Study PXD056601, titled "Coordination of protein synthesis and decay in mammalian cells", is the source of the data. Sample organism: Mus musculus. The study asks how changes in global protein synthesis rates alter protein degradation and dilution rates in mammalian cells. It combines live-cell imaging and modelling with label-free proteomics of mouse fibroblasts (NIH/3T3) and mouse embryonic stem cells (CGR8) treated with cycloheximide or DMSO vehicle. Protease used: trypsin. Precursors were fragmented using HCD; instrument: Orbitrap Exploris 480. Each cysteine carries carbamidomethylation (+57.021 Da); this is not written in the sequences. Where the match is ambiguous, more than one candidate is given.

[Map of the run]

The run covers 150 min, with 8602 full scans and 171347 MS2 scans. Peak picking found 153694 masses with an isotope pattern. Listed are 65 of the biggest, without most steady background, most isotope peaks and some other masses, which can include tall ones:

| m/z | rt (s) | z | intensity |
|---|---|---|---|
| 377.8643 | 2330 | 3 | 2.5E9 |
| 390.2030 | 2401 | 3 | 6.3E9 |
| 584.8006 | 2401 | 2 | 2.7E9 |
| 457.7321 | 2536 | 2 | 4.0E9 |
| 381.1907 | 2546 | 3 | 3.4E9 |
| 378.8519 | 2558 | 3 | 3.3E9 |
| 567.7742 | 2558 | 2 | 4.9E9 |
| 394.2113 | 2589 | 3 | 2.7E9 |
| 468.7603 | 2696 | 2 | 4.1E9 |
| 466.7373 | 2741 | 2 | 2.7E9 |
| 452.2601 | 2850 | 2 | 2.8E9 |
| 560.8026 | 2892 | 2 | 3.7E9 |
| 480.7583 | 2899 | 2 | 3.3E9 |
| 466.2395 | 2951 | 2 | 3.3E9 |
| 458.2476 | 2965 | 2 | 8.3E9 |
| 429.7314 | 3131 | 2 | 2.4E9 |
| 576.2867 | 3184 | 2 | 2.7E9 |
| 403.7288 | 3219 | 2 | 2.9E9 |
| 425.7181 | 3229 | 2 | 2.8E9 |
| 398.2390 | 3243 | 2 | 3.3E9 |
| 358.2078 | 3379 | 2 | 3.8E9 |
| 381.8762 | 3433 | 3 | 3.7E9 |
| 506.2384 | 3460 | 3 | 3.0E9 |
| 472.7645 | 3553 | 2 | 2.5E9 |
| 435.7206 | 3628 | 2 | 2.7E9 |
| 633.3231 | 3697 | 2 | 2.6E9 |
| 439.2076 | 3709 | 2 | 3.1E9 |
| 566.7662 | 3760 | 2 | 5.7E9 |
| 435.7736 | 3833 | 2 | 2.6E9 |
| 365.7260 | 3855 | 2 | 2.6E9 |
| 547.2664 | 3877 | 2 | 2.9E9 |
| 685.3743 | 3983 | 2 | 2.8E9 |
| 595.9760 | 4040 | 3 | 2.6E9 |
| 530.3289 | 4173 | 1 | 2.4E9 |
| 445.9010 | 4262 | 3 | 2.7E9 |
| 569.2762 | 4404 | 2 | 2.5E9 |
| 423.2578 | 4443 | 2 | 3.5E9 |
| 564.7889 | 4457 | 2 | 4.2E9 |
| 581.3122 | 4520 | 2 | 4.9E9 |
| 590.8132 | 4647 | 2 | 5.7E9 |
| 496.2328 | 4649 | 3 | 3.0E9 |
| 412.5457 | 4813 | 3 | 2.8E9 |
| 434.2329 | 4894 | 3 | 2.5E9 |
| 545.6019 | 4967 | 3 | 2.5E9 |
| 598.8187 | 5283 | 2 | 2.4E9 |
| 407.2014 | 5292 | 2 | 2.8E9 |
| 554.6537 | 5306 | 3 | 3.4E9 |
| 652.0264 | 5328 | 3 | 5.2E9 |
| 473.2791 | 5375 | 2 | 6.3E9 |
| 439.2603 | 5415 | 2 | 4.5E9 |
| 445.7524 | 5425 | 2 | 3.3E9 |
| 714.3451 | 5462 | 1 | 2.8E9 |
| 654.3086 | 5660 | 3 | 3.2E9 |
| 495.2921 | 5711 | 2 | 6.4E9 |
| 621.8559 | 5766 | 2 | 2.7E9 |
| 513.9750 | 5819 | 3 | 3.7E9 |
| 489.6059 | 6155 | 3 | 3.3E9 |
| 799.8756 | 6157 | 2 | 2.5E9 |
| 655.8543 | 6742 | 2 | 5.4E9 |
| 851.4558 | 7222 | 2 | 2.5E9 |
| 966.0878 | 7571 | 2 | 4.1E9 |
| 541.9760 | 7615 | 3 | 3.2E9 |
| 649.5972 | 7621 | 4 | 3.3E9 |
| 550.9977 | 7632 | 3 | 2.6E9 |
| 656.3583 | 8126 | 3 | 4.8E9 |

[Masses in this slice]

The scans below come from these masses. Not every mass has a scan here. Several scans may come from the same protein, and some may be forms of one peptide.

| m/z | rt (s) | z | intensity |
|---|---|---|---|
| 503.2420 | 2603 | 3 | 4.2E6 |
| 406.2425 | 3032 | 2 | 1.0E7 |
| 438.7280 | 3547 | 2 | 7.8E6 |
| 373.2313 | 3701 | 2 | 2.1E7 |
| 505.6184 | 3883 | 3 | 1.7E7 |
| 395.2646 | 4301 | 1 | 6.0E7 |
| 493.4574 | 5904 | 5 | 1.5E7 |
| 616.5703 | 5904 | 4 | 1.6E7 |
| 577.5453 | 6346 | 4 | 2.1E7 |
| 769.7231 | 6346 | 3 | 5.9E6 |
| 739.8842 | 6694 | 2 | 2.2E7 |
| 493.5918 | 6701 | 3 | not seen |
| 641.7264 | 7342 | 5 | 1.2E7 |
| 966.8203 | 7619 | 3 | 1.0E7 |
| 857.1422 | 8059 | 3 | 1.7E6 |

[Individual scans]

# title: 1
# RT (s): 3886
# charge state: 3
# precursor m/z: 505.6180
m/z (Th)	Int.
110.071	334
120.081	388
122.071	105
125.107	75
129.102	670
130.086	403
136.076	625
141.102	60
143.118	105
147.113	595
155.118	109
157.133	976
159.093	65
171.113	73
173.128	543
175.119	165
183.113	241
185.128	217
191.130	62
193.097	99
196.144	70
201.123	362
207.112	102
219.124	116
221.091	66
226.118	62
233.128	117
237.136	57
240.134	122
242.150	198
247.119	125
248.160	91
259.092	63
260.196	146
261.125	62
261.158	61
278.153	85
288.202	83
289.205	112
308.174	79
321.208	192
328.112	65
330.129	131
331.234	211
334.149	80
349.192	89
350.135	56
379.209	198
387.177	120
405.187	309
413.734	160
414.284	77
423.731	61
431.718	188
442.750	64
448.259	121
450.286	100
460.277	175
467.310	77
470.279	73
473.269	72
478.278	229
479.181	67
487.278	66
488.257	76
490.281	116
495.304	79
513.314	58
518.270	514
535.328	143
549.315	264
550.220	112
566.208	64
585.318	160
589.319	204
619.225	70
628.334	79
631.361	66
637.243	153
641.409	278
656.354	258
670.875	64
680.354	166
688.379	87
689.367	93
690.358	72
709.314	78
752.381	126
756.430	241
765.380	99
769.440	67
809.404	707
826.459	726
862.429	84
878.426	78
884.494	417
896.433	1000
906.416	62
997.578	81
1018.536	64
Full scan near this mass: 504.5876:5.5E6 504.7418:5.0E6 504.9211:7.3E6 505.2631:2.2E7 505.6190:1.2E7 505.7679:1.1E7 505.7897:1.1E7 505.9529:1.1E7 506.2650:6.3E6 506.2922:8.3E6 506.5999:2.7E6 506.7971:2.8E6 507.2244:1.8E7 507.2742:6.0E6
Peak labels:
  147.11 y1 +K
  260.20 y2 +L
  631.36 y5 +IEE
  242.15 b2 +LQ
  628.33 b5 +EKE
  756.43 b6 +K
  884.49 b7 +Q
  442.75 b7++
  997.58 b8 +I
  129.10 y1-H2O
  130.09 y1-NH3
  490.28 b8-H2O++
Rank 1: LQEKEKQIEELK (very likely)
From: Myocardin-related transcription factor B (Mrtfb, P59759)
Looks chimeric with: AIGLAHVAMK (2+), giving b2 185.13, y2 278.15, y3 349.19, y4 448.26, y5 585.32, y6 656.35, y7 769.44

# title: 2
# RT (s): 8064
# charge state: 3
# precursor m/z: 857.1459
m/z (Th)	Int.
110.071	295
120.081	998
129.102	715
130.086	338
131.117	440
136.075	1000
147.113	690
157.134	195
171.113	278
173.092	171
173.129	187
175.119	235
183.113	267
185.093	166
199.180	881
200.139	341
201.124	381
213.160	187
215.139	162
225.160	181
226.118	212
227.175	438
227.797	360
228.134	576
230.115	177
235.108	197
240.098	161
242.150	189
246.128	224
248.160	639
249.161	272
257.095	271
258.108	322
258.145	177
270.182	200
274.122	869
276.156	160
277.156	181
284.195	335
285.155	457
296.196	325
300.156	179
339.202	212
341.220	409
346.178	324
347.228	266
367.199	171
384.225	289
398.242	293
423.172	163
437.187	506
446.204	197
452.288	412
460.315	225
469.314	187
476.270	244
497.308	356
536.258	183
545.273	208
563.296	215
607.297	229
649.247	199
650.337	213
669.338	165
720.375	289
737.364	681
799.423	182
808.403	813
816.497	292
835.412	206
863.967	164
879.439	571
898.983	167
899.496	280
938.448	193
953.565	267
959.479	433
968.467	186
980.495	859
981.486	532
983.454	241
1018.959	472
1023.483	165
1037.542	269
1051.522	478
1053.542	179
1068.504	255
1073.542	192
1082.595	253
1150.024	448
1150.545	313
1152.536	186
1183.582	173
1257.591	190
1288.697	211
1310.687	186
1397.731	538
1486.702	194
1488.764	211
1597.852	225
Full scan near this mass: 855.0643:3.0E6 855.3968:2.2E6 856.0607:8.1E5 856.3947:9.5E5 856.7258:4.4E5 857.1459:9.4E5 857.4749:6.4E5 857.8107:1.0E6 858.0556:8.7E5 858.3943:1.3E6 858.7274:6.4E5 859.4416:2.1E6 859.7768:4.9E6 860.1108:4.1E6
Peak labels:
  147.11 y1 +K
  248.16 y2 +T
  347.23 y3 +V
  460.32 y4 +L
  816.50 y7 +GWI
  953.57 y8 +H
  1082.60 y9 +E
  1310.69 y11 +DI
  1397.73 y12 +S
  1597.85 y14 +TV
  799.42 y14++
  898.98 y16++ +AQ
  980.50 y17++ +Y
  270.18 b3 +VGL
  384.23 b4 +N
  497.31 b5 +L
  130.09 y1-NH3
  367.20 b4-NH3
  129.10 a2
  469.31 a5
  285.16 int GLN
  341.22 int LNL
  398.24 int GLNL
  110.07 H immonium
  136.08 Y immonium
Rank 1: VGLNLLYAQTVSDIEHGWILVTK (very likely)
From: Sorting nexin-17 (Snx17, Q8BVL3)

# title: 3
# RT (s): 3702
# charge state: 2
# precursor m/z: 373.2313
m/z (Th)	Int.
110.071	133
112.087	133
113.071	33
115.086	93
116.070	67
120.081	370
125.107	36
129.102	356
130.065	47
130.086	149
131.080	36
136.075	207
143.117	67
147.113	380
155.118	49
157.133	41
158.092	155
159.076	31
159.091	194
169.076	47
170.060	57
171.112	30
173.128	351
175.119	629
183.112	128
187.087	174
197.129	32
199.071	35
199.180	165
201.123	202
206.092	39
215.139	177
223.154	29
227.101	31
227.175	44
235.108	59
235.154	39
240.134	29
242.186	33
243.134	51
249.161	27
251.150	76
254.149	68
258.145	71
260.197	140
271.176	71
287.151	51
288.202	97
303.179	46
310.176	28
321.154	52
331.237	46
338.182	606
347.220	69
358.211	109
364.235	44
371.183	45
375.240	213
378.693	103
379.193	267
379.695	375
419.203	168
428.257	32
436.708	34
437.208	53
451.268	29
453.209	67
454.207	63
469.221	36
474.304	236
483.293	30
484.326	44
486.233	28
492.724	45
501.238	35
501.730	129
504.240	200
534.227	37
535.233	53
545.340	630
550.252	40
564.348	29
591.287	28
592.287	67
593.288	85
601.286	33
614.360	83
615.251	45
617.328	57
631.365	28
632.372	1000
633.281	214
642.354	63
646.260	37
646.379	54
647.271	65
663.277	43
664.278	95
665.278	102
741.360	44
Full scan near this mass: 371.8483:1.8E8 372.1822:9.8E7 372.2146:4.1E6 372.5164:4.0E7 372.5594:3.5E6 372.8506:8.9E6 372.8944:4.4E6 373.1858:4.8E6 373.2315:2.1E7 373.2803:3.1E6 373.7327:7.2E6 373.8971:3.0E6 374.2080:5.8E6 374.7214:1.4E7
Peak labels:
  175.12 y1 +R
  288.20 y2 +L
  474.30 y4 +VS
  545.34 y5 +A
  632.37 y6 +S
  201.12 b2 +LS
  158.09 y1-NH3
  271.18 y2-NH3
  358.21 y3-NH3
  614.36 y6-H2O
  183.11 b2-H2O
  254.15 b3-H2O
  173.13 a2
  240.13 int SAV-H2O
  258.15 int SAV
  112.09 R-NH3 immonium
Rank 1: LSAVSLR (very likely)
From: Sorting nexin-17 (Snx17, Q8BVL3)

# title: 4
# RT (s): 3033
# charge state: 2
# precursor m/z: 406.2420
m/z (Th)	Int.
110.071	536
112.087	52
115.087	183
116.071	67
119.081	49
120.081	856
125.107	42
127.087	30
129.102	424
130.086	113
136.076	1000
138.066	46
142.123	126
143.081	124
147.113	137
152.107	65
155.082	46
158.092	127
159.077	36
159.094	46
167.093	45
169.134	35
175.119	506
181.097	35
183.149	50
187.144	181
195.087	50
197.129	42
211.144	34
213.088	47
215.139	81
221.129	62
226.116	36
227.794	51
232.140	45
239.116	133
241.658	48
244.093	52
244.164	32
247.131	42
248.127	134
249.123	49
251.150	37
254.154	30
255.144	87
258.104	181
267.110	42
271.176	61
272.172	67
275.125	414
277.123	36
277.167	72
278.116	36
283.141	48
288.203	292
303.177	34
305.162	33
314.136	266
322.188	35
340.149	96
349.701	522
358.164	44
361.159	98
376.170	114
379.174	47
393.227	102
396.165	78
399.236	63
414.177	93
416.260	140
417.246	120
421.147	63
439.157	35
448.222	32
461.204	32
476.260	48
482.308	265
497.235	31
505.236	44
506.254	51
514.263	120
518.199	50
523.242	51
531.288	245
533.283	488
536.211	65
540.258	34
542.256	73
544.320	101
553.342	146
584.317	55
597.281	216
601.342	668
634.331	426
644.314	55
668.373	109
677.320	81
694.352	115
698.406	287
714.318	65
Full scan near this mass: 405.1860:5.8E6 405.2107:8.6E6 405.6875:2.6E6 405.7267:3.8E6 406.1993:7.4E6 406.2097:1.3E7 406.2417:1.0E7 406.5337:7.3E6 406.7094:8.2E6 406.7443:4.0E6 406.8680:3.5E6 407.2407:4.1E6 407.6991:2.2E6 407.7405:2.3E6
Peak labels:
  175.12 y1 +R
  288.20 y2 +L
  416.26 y3 +Q
  544.32 y4 +Q
  601.34 y5 +G
  349.70 y6++ +P
  211.14 b2 +LP
  158.09 y1-NH3
  271.18 y2-NH3
  399.24 y3-NH3
  584.32 y5-NH3
  183.15 a2
  283.14 int PGQ
  112.09 R-NH3 immonium
Rank 1: LPGQQLR (near certain)
From: Sorting nexin-17 (Snx17, Q8BVL3)

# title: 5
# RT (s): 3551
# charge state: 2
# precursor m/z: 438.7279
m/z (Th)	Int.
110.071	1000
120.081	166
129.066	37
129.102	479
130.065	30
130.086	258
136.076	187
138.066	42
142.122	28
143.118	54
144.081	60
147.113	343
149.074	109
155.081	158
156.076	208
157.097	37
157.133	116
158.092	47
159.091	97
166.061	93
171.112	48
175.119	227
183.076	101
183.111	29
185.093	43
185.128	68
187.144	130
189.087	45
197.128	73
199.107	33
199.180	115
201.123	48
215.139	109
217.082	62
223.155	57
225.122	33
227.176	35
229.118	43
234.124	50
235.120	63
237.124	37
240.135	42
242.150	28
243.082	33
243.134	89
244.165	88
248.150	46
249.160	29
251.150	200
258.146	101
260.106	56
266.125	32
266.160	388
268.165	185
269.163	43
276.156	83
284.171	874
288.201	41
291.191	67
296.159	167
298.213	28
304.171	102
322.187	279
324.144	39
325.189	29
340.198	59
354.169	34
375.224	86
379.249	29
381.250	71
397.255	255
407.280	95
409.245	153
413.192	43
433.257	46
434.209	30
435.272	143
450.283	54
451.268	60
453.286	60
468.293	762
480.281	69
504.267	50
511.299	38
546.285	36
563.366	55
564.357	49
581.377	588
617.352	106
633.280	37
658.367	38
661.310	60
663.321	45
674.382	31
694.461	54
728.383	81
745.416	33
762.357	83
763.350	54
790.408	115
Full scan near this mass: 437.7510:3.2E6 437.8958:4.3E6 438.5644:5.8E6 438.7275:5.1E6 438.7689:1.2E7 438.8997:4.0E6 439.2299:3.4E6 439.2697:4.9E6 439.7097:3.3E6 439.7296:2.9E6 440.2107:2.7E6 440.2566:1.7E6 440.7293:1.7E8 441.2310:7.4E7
Peak labels:
  147.11 y1 +K
  276.16 y2 +E
  375.22 y3 +V
  504.27 y4 +E
  617.35 y5 +L
  745.42 y6 +Q
  260.11 b2 +MQ
  129.10 y1-H2O
  130.09 y1-NH3
  258.15 y2-H2O
  728.38 y6-NH3
  243.08 b2-NH3
Rank 1: MQLEVEK (very likely)
From: Myocardin-related transcription factor B (Mrtfb, P59759)

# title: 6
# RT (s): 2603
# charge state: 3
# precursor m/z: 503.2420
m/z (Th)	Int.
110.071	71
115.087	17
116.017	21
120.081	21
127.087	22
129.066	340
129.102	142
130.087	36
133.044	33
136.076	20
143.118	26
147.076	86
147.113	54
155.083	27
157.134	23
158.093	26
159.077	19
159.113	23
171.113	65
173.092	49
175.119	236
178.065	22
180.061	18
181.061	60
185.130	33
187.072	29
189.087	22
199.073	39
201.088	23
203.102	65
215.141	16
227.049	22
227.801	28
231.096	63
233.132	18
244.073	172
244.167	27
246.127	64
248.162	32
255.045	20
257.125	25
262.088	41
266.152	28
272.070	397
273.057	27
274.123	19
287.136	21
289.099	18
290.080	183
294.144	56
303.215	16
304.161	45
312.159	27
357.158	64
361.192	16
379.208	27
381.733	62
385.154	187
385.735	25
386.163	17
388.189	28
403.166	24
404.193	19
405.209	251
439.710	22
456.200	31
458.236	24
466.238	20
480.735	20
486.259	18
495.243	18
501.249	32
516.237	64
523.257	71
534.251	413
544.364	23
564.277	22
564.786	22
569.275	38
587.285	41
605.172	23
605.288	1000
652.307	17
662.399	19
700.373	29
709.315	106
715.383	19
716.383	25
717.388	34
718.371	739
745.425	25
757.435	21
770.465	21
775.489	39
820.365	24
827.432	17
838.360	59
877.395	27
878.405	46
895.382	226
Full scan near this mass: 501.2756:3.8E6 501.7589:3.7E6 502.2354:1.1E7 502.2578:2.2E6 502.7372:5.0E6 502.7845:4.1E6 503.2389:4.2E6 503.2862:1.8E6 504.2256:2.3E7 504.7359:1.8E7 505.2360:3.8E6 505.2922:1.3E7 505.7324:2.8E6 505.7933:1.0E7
Peak labels: -
Rank 1: unidentified
A peptide near this m/z would explain some peaks: ECLAETER (2+), giving y1 175.12, b2 290.08, y2 304.16, b3 403.17, y3 405.21, y4 534.25, y5 605.29, y6 718.37, y7 878.41

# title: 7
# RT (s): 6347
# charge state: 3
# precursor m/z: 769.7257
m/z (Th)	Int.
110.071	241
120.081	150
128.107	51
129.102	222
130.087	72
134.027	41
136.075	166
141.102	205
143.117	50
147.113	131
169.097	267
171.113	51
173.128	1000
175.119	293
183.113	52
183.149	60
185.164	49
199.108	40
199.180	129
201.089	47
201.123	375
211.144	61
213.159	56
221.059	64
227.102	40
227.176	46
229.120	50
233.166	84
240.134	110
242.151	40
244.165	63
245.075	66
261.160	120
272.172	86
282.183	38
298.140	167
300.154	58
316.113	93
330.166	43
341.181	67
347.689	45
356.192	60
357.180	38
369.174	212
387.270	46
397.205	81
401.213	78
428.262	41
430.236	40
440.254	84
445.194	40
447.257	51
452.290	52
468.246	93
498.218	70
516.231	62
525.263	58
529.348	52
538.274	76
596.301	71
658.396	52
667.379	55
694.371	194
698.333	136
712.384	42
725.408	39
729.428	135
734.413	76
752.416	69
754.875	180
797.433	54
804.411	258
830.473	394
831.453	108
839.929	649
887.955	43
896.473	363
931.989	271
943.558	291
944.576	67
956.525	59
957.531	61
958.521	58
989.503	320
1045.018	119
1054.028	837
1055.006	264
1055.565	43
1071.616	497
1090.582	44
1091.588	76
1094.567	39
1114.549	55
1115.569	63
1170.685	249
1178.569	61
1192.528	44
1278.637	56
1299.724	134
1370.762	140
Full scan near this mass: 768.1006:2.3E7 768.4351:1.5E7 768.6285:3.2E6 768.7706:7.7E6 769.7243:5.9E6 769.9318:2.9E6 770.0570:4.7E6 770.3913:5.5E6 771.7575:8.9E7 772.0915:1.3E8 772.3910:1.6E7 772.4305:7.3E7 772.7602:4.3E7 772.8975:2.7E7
Peak labels:
  175.12 y1 +R
  401.21 y3 +PE
  538.27 y4 +H
  694.37 y5 +R
  347.69 y5++
  698.33 y12++
  754.88 y13++ +L
  804.41 y14++ +V
  839.93 y15++ +A
  896.47 y16++ +I
  931.99 y17++ +A
  989.50 y18++ +D
  1054.03 y19++ +E
  201.12 b2 +TV
  330.17 b3 +E
  445.19 b4 +D
  516.23 b5 +A
  1192.53 y10-NH3
  887.96 y16-NH3++
  1045.02 y19-H2O++
  183.11 b2-H2O
  498.22 b5-H2O
  173.13 a2
  143.12 int AV-CO
  171.11 int AV
  185.16 int VL-CO
  199.11 int PE-CO
  201.09 int AE
  213.16 int VL
  227.10 int PE
  229.12 int VE
  245.08 int ED
  300.15 int DAI
  316.11 int EDA
  110.07 H immonium
Rank 1: TVEDAIAVLSVAEEADRHPER (near certain)
From: Coiled-coil domain-containing protein 124 (Ccdc124, Q9D8X2)
Looks chimeric with: APAEVQITAEQLLR (2+), giving b2 169.10, b3 240.13, b4 369.17, b5 468.25, y4 529.35, b6 596.30, y6 729.43, y7 830.47, y8 943.56, y9 1071.62, y10 1170.69, y11 1299.72, y12 1370.76

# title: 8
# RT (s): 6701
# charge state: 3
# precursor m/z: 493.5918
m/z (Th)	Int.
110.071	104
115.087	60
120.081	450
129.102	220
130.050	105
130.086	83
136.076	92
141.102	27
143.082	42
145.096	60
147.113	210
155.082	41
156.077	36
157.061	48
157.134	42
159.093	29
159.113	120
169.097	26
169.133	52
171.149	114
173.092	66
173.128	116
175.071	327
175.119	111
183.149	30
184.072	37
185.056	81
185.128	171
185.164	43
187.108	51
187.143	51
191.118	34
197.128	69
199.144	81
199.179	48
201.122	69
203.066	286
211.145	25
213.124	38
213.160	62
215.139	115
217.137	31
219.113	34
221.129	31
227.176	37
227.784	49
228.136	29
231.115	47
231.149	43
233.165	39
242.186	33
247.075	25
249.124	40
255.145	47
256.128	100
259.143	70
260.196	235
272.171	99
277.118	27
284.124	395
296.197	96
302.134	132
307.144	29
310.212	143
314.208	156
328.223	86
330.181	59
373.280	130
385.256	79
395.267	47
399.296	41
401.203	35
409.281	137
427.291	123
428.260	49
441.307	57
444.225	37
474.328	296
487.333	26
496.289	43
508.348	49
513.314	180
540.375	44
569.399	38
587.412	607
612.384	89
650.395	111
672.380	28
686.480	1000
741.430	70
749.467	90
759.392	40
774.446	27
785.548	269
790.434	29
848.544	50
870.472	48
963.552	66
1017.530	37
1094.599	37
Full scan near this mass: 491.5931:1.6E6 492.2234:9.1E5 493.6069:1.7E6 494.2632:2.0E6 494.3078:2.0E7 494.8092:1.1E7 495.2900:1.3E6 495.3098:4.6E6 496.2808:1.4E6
Peak labels:
  175.12 y1 +R
  272.17 y2 +P
  385.26 y3 +L
  513.31 y4 +Q
  612.38 y5 +V
  741.43 y6 +E
  870.47 y7 +E
  1017.53 y8 +F
  143.08 b2 +AA
  255.15 y2-NH3
  496.29 y4-NH3
  444.23 b5-H2O
  115.09 a2
  120.08 F immonium
Rank 1: AAFTAFEEVQLPR (very likely)
From: Coiled-coil domain-containing protein 124 (Ccdc124, Q9D8X2)
Looks chimeric with: DSVVLTLLK (2+), giving y1 147.11, b2 203.07, y2 260.20, b3 302.13, y3 373.28, b4 401.20, y4 474.33, y5 587.41, y6 686.48, y7 785.55

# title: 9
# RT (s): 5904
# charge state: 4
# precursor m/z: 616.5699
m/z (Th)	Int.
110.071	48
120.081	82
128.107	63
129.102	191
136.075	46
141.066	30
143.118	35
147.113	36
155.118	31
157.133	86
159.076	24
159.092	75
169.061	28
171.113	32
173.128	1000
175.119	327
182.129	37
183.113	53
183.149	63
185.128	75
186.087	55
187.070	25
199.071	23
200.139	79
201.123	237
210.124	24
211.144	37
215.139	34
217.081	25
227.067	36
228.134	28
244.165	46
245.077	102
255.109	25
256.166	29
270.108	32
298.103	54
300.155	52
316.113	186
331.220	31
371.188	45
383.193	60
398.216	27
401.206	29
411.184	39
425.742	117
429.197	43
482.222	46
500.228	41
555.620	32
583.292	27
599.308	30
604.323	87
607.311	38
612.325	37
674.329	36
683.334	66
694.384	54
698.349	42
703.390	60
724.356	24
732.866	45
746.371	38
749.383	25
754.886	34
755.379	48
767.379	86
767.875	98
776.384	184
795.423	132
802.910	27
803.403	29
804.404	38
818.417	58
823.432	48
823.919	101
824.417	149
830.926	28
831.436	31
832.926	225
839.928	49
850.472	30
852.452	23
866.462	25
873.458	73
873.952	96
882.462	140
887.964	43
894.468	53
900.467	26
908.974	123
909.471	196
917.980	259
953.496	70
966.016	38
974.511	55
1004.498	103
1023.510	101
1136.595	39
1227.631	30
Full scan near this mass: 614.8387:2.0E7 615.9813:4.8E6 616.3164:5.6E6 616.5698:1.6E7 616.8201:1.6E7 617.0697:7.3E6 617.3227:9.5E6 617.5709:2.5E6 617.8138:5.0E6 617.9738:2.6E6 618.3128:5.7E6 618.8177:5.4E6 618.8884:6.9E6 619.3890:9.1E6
Relative to scan 7, this peptide measures about 156.10 Da heavier. The peaks in common include that scan's b2 and y1. Shifted by that mass, divided by the ion's charge: that scan's y5 to 850.47 (y6 here), y5++ to 425.74 (y6++ here), y12++ to 776.38 (y13++ here), y13++ to 832.93 (y14++ here), y14++ to 882.46 (y15++ here).
Peak labels:
  175.12 y1 +R
  331.22 y2 +R
  850.47 y6
  425.74 y6++
  583.29 y9++ +EAD
  683.33 y11++ +AE
  732.87 y12++ +V
  776.38 y13++ +S
  832.93 y14++ +L
  555.62 y14+++
  882.46 y15++ +V
  917.98 y16++ +A
  612.33 y16+++
  201.12 b2 +TV
  674.33 y11-H2O++
  724.36 y12-NH3++
  767.38 y13-H2O++
  767.88 y13-NH3++
  823.92 y14-H2O++
  824.42 y14-NH3++
  873.46 y15-H2O++
  873.95 y15-NH3++
  908.97 y16-H2O++
  909.47 y16-NH3++
  966.02 y17-NH3++
  183.11 b2-H2O
  173.13 a2
  143.12 int AV-CO
  157.13 int AI-CO
  159.08 int DA-CO
  171.11 int AV
  185.13 int AI
  187.07 int DA
  217.08 int ED-CO
  227.07 int ED-H2O
  245.08 int ED
  256.17 int AIA
  298.10 int EDA-H2O
  300.16 int DAI
  316.11 int EDA
  429.20 int EDAI
  110.07 H immonium
Rank 1: TVEDAIAVLSVAEEADRHPERR (near certain)
From: Coiled-coil domain-containing protein 124 (Ccdc124, Q9D8X2)
Looks chimeric with: QVWDVGMLQR (2+), giving b2 228.13, y5 604.32, y6 703.39, y7 818.42, y8 1004.50

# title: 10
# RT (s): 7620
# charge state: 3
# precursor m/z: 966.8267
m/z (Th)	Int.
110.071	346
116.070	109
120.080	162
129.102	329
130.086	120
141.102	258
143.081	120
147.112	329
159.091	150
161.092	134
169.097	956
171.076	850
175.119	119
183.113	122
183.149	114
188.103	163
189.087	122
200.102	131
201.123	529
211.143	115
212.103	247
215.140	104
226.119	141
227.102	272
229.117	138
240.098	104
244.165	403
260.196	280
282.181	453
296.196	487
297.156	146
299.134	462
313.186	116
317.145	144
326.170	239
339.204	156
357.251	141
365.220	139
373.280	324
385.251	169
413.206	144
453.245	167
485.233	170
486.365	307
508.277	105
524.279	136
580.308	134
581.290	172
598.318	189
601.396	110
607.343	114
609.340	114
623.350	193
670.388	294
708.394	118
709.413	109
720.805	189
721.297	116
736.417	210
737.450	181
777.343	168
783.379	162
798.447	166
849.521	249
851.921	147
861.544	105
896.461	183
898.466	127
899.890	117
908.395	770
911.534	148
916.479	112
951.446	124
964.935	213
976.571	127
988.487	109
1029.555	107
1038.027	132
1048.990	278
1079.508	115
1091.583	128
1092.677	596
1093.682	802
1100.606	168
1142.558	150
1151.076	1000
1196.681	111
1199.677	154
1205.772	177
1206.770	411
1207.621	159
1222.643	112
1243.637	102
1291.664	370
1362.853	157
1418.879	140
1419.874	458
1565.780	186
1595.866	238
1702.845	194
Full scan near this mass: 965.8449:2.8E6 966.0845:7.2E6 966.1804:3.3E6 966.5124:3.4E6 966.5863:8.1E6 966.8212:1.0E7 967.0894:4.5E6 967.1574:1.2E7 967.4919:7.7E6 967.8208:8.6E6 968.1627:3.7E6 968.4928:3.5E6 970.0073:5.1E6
Peak labels:
  147.11 y1 +K
  260.20 y2 +I
  373.28 y3 +L
  486.37 y4 +I
  601.40 y5 +D
  861.54 y7 +LF
  976.57 y8 +D
  1222.64 y10 +MD
  1565.78 y13 +SQQ
  1702.85 y14 +H
  851.92 y14++
  988.49 y17++ +SSV
  1038.03 y18++ +V
  1151.08 y20++ +PE
  1207.62 y21++ +L
  1291.66 y23++ +PA
  189.09 b2 +ST
  317.15 b3 +Q
  485.23 b5 +PA
  598.32 b6 +L
  129.10 y1-H2O
  130.09 y1-NH3
  1142.56 y20-NH3++
  171.08 b2-H2O
  299.13 b3-H2O
  580.31 b6-H2O
  581.29 b6-NH3
  161.09 a2
  282.18 int PAL
  297.16 int QPA
  326.17 int PEV
  413.21 int PEVS
  508.28 int PALPE
  607.34 int PALPEV
  110.07 H immonium
  120.08 F immonium
Rank 1: STQPALPEVSSVHSQQMDDLFDILIK (near certain)
From: Myocardin-related transcription factor B (Mrtfb, P59759)
Looks chimeric with: LPQPEAVVALLQGVQTDR (2+), giving y1 175.12, b2 211.14, b3 339.20, y8 916.48, y10 1100.61, y11 1199.68, y15 1595.87

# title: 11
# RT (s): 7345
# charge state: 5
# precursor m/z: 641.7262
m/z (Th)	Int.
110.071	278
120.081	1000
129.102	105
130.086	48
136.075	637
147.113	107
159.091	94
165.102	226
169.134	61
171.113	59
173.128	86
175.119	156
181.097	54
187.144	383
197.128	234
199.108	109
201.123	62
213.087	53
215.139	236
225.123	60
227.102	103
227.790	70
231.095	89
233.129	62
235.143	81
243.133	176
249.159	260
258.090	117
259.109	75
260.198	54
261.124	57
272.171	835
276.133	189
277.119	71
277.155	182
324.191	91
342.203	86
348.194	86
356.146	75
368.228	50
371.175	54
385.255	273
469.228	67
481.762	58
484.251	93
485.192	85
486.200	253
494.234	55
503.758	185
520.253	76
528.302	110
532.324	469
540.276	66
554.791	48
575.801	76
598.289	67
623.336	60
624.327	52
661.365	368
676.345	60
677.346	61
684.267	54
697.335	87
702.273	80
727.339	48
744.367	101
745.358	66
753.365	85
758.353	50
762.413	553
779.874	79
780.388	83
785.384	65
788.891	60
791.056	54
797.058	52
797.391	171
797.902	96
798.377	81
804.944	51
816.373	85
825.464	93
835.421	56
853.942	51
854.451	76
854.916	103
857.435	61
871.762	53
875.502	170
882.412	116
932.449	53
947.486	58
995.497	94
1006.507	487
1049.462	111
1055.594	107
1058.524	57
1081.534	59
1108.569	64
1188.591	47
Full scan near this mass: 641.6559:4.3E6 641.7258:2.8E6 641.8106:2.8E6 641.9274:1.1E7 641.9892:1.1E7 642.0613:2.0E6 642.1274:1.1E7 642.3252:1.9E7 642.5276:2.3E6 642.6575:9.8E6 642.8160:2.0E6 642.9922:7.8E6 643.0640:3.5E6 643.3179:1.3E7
Peak labels:
  147.11 y1 +K
  260.20 y2 +I
  825.46 y6
  481.76 y7++ +H
  575.80 y9++ +ST
  797.39 y13++
  853.94 y14++ +L
  677.35 y16+++ +HW
  797.06 y19+++ +EET
  243.13 b2 +EI
  342.20 b3 +V
  129.10 y1-H2O
  130.09 y1-NH3
  788.89 y13-NH3++
  1006.51 y16-H2O++
  225.12 b2-H2O
  324.19 b3-H2O
  215.14 a2
  110.07 H immonium
  136.08 Y immonium
  159.09 W immonium
  854.45 y14++ isotope
Rank 1: EIVYPTIEETHWLSNLESTHWLEHIK (very likely)
From: Phosphatidylinositol-3,5-bisphosphate 3-phosphatase MTMR2 (Mtmr2, Q9Z2D1)

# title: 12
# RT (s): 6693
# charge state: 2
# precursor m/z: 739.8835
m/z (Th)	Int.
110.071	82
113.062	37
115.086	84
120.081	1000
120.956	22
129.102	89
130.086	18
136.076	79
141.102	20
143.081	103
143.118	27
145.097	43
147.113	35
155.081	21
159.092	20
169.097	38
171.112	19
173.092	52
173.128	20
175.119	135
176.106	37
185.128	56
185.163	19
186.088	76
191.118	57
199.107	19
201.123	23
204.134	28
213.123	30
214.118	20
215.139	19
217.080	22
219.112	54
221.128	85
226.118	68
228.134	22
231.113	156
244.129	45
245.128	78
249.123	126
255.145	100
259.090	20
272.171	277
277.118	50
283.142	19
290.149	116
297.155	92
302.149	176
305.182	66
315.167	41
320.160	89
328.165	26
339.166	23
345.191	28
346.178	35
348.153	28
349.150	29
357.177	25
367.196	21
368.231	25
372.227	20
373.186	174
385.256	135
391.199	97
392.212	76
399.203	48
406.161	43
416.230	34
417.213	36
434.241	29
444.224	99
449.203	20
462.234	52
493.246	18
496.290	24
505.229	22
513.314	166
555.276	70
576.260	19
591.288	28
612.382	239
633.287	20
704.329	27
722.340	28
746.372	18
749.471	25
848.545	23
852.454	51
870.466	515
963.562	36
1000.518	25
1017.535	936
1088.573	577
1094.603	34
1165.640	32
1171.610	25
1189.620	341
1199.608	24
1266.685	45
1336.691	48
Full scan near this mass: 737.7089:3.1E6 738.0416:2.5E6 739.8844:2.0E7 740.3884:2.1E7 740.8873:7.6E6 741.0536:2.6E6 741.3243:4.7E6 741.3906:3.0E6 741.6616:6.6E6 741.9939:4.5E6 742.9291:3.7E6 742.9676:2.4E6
The same neutral mass as scan 8, at another charge and at about the same time. Shared peaks include that scan's b2, y1, y2, y3, y4, y5, y7 and y8.
Peak labels:
  175.12 y1 +R
  272.17 y2 +P
  385.26 y3 +L
  513.31 y4 +Q
  612.38 y5 +V
  870.47 y7 +EE
  1017.54 y8 +F
  1088.57 y9 +A
  1189.62 y10 +T
  1336.69 y11 +F
  143.08 b2 +AA
  290.15 b3 +F
  391.20 b4 +T
  462.23 b5 +A
  255.15 y2-NH3
  368.23 y3-NH3
  496.29 y4-NH3
  852.45 y7-H2O
  1171.61 y10-H2O
  373.19 b4-H2O
  444.22 b5-H2O
  591.29 b6-H2O
  115.09 a2
  434.24 a5
  145.10 int TA-CO
  155.08 int TA-H2O
  173.09 int TA
  191.12 int AF-CO
  219.11 int AF
  221.13 int FT-CO
  228.13 int VQ
  231.11 int FT-H2O
  249.12 int FT
  259.09 int EE
  277.12 int FE
  302.15 int AFT-H2O
  320.16 int AFT
  339.17 int EVQ-H2O
  348.15 int AFE
  357.18 int EVQ
  406.16 int FEE
  449.20 int TAFE
  505.23 int FEEV
  120.08 F immonium
Rank 1: AAFTAFEEVQLPR (near certain)
From: Coiled-coil domain-containing protein 124 (Ccdc124, Q9D8X2)

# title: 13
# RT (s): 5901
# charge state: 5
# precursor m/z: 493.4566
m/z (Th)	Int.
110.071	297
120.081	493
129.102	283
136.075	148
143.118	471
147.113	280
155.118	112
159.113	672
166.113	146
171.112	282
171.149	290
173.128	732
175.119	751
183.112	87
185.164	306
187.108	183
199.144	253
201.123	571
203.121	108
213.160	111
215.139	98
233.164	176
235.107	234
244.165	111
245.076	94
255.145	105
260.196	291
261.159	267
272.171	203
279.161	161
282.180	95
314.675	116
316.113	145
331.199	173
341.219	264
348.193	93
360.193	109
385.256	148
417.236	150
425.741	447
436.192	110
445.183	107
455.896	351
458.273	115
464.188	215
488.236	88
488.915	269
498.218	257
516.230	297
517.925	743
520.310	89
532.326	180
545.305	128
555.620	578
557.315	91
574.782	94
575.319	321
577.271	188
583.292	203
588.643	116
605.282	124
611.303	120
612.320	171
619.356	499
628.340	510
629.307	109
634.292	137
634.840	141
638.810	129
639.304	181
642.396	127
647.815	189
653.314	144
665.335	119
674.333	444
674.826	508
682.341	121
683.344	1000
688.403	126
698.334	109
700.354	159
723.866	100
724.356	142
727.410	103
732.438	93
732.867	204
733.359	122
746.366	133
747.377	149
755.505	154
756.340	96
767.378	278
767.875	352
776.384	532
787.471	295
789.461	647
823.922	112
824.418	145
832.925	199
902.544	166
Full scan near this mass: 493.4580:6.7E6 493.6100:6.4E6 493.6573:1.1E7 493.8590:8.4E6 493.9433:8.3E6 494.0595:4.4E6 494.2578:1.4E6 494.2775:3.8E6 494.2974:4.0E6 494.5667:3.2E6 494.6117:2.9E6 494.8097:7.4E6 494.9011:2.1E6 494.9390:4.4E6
Same neutral mass as scan 9, in a different charge state and at about the same time. Shared peaks include that scan's y1, y6++, y9++, y12++, y13++, y14++, y14+++ and y16+++.
Peak labels:
  175.12 y1 +R
  166.11 y2++ +R
  557.32 y4 +PE
  279.16 y4++
  425.74 y6++ +RH
  583.29 y9++ +EAD
  647.82 y10++ +E
  455.90 y11+++ +A
  732.87 y12++ +V
  488.92 y12+++
  776.38 y13++ +S
  517.93 y13+++
  832.93 y14++ +L
  555.62 y14+++
  588.64 y15+++ +V
  612.32 y16+++ +A
  201.12 b2 +TV
  516.23 b5 +EDA
  700.35 b7 +IA
  574.78 y9-NH3++
  638.81 y10-H2O++
  639.30 y10-NH3++
  674.33 y11-H2O++
  674.83 y11-NH3++
  723.87 y12-H2O++
  724.36 y12-NH3++
  767.38 y13-H2O++
  767.88 y13-NH3++
  823.92 y14-H2O++
  824.42 y14-NH3++
  183.11 b2-H2O
  498.22 b5-H2O
  611.30 b6-H2O
  682.34 b7-H2O
  173.13 a2
  488.24 a5
  143.12 int AV-CO
  159.11 int SV-CO
  171.11 int AV
  185.16 int VL-CO
  187.11 int SV
  213.16 int VL
  245.08 int ED
  316.11 int EDA
  110.07 H immonium
Rank 1: TVEDAIAVLSVAEEADRHPERR (near certain)
From: Coiled-coil domain-containing protein 124 (Ccdc124, Q9D8X2)

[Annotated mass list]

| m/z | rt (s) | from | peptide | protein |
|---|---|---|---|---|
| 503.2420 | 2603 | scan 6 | no label | - |
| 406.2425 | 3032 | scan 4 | LPGQQLR | Snx17 |
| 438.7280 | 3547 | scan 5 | MQLEVEK | Mrtfb |
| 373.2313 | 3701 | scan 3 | LSAVSLR | Snx17 |
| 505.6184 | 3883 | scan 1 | LQEKEKQIEELK | Mrtfb |
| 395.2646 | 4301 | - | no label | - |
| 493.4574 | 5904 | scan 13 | TVEDAIAVLSVAEEADRHPERR | Ccdc124 |
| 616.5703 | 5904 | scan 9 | TVEDAIAVLSVAEEADRHPERR | Ccdc124 |
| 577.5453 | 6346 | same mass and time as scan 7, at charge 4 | TVEDAIAVLSVAEEADRHPER | Ccdc124 |
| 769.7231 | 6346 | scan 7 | TVEDAIAVLSVAEEADRHPER | Ccdc124 |
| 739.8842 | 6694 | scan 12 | AAFTAFEEVQLPR | Ccdc124 |
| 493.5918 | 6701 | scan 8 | AAFTAFEEVQLPR | Ccdc124 |
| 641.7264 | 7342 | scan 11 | EIVYPTIEETHWLSNLESTHWLEHIK | Mtmr2 |
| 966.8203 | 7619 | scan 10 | STQPALPEVSSVHSQQMDDLFDILIK | Mrtfb |
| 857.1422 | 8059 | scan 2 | VGLNLLYAQTVSDIEHGWILVTK | Snx17 |

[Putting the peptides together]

- Scans 1, 5 and 10: 3 peptides of Myocardin-related transcription factor B (Mrtfb, P59759). These scans cover residues 557-568, 583-589 and 875-900 of its 1080 residues.
- Scans 2, 3 and 4: 3 peptides of Sorting nexin-17 (Snx17, Q8BVL3). These scans cover residues 219-241, 303-309 and 436-442 of its 470 residues.
- Scans 7, 8, 9, 12 and 13: 3 peptides of Coiled-coil domain-containing protein 124 (Ccdc124, Q9D8X2). These scans cover residues 141-162 and 165-177 of its 217 residues.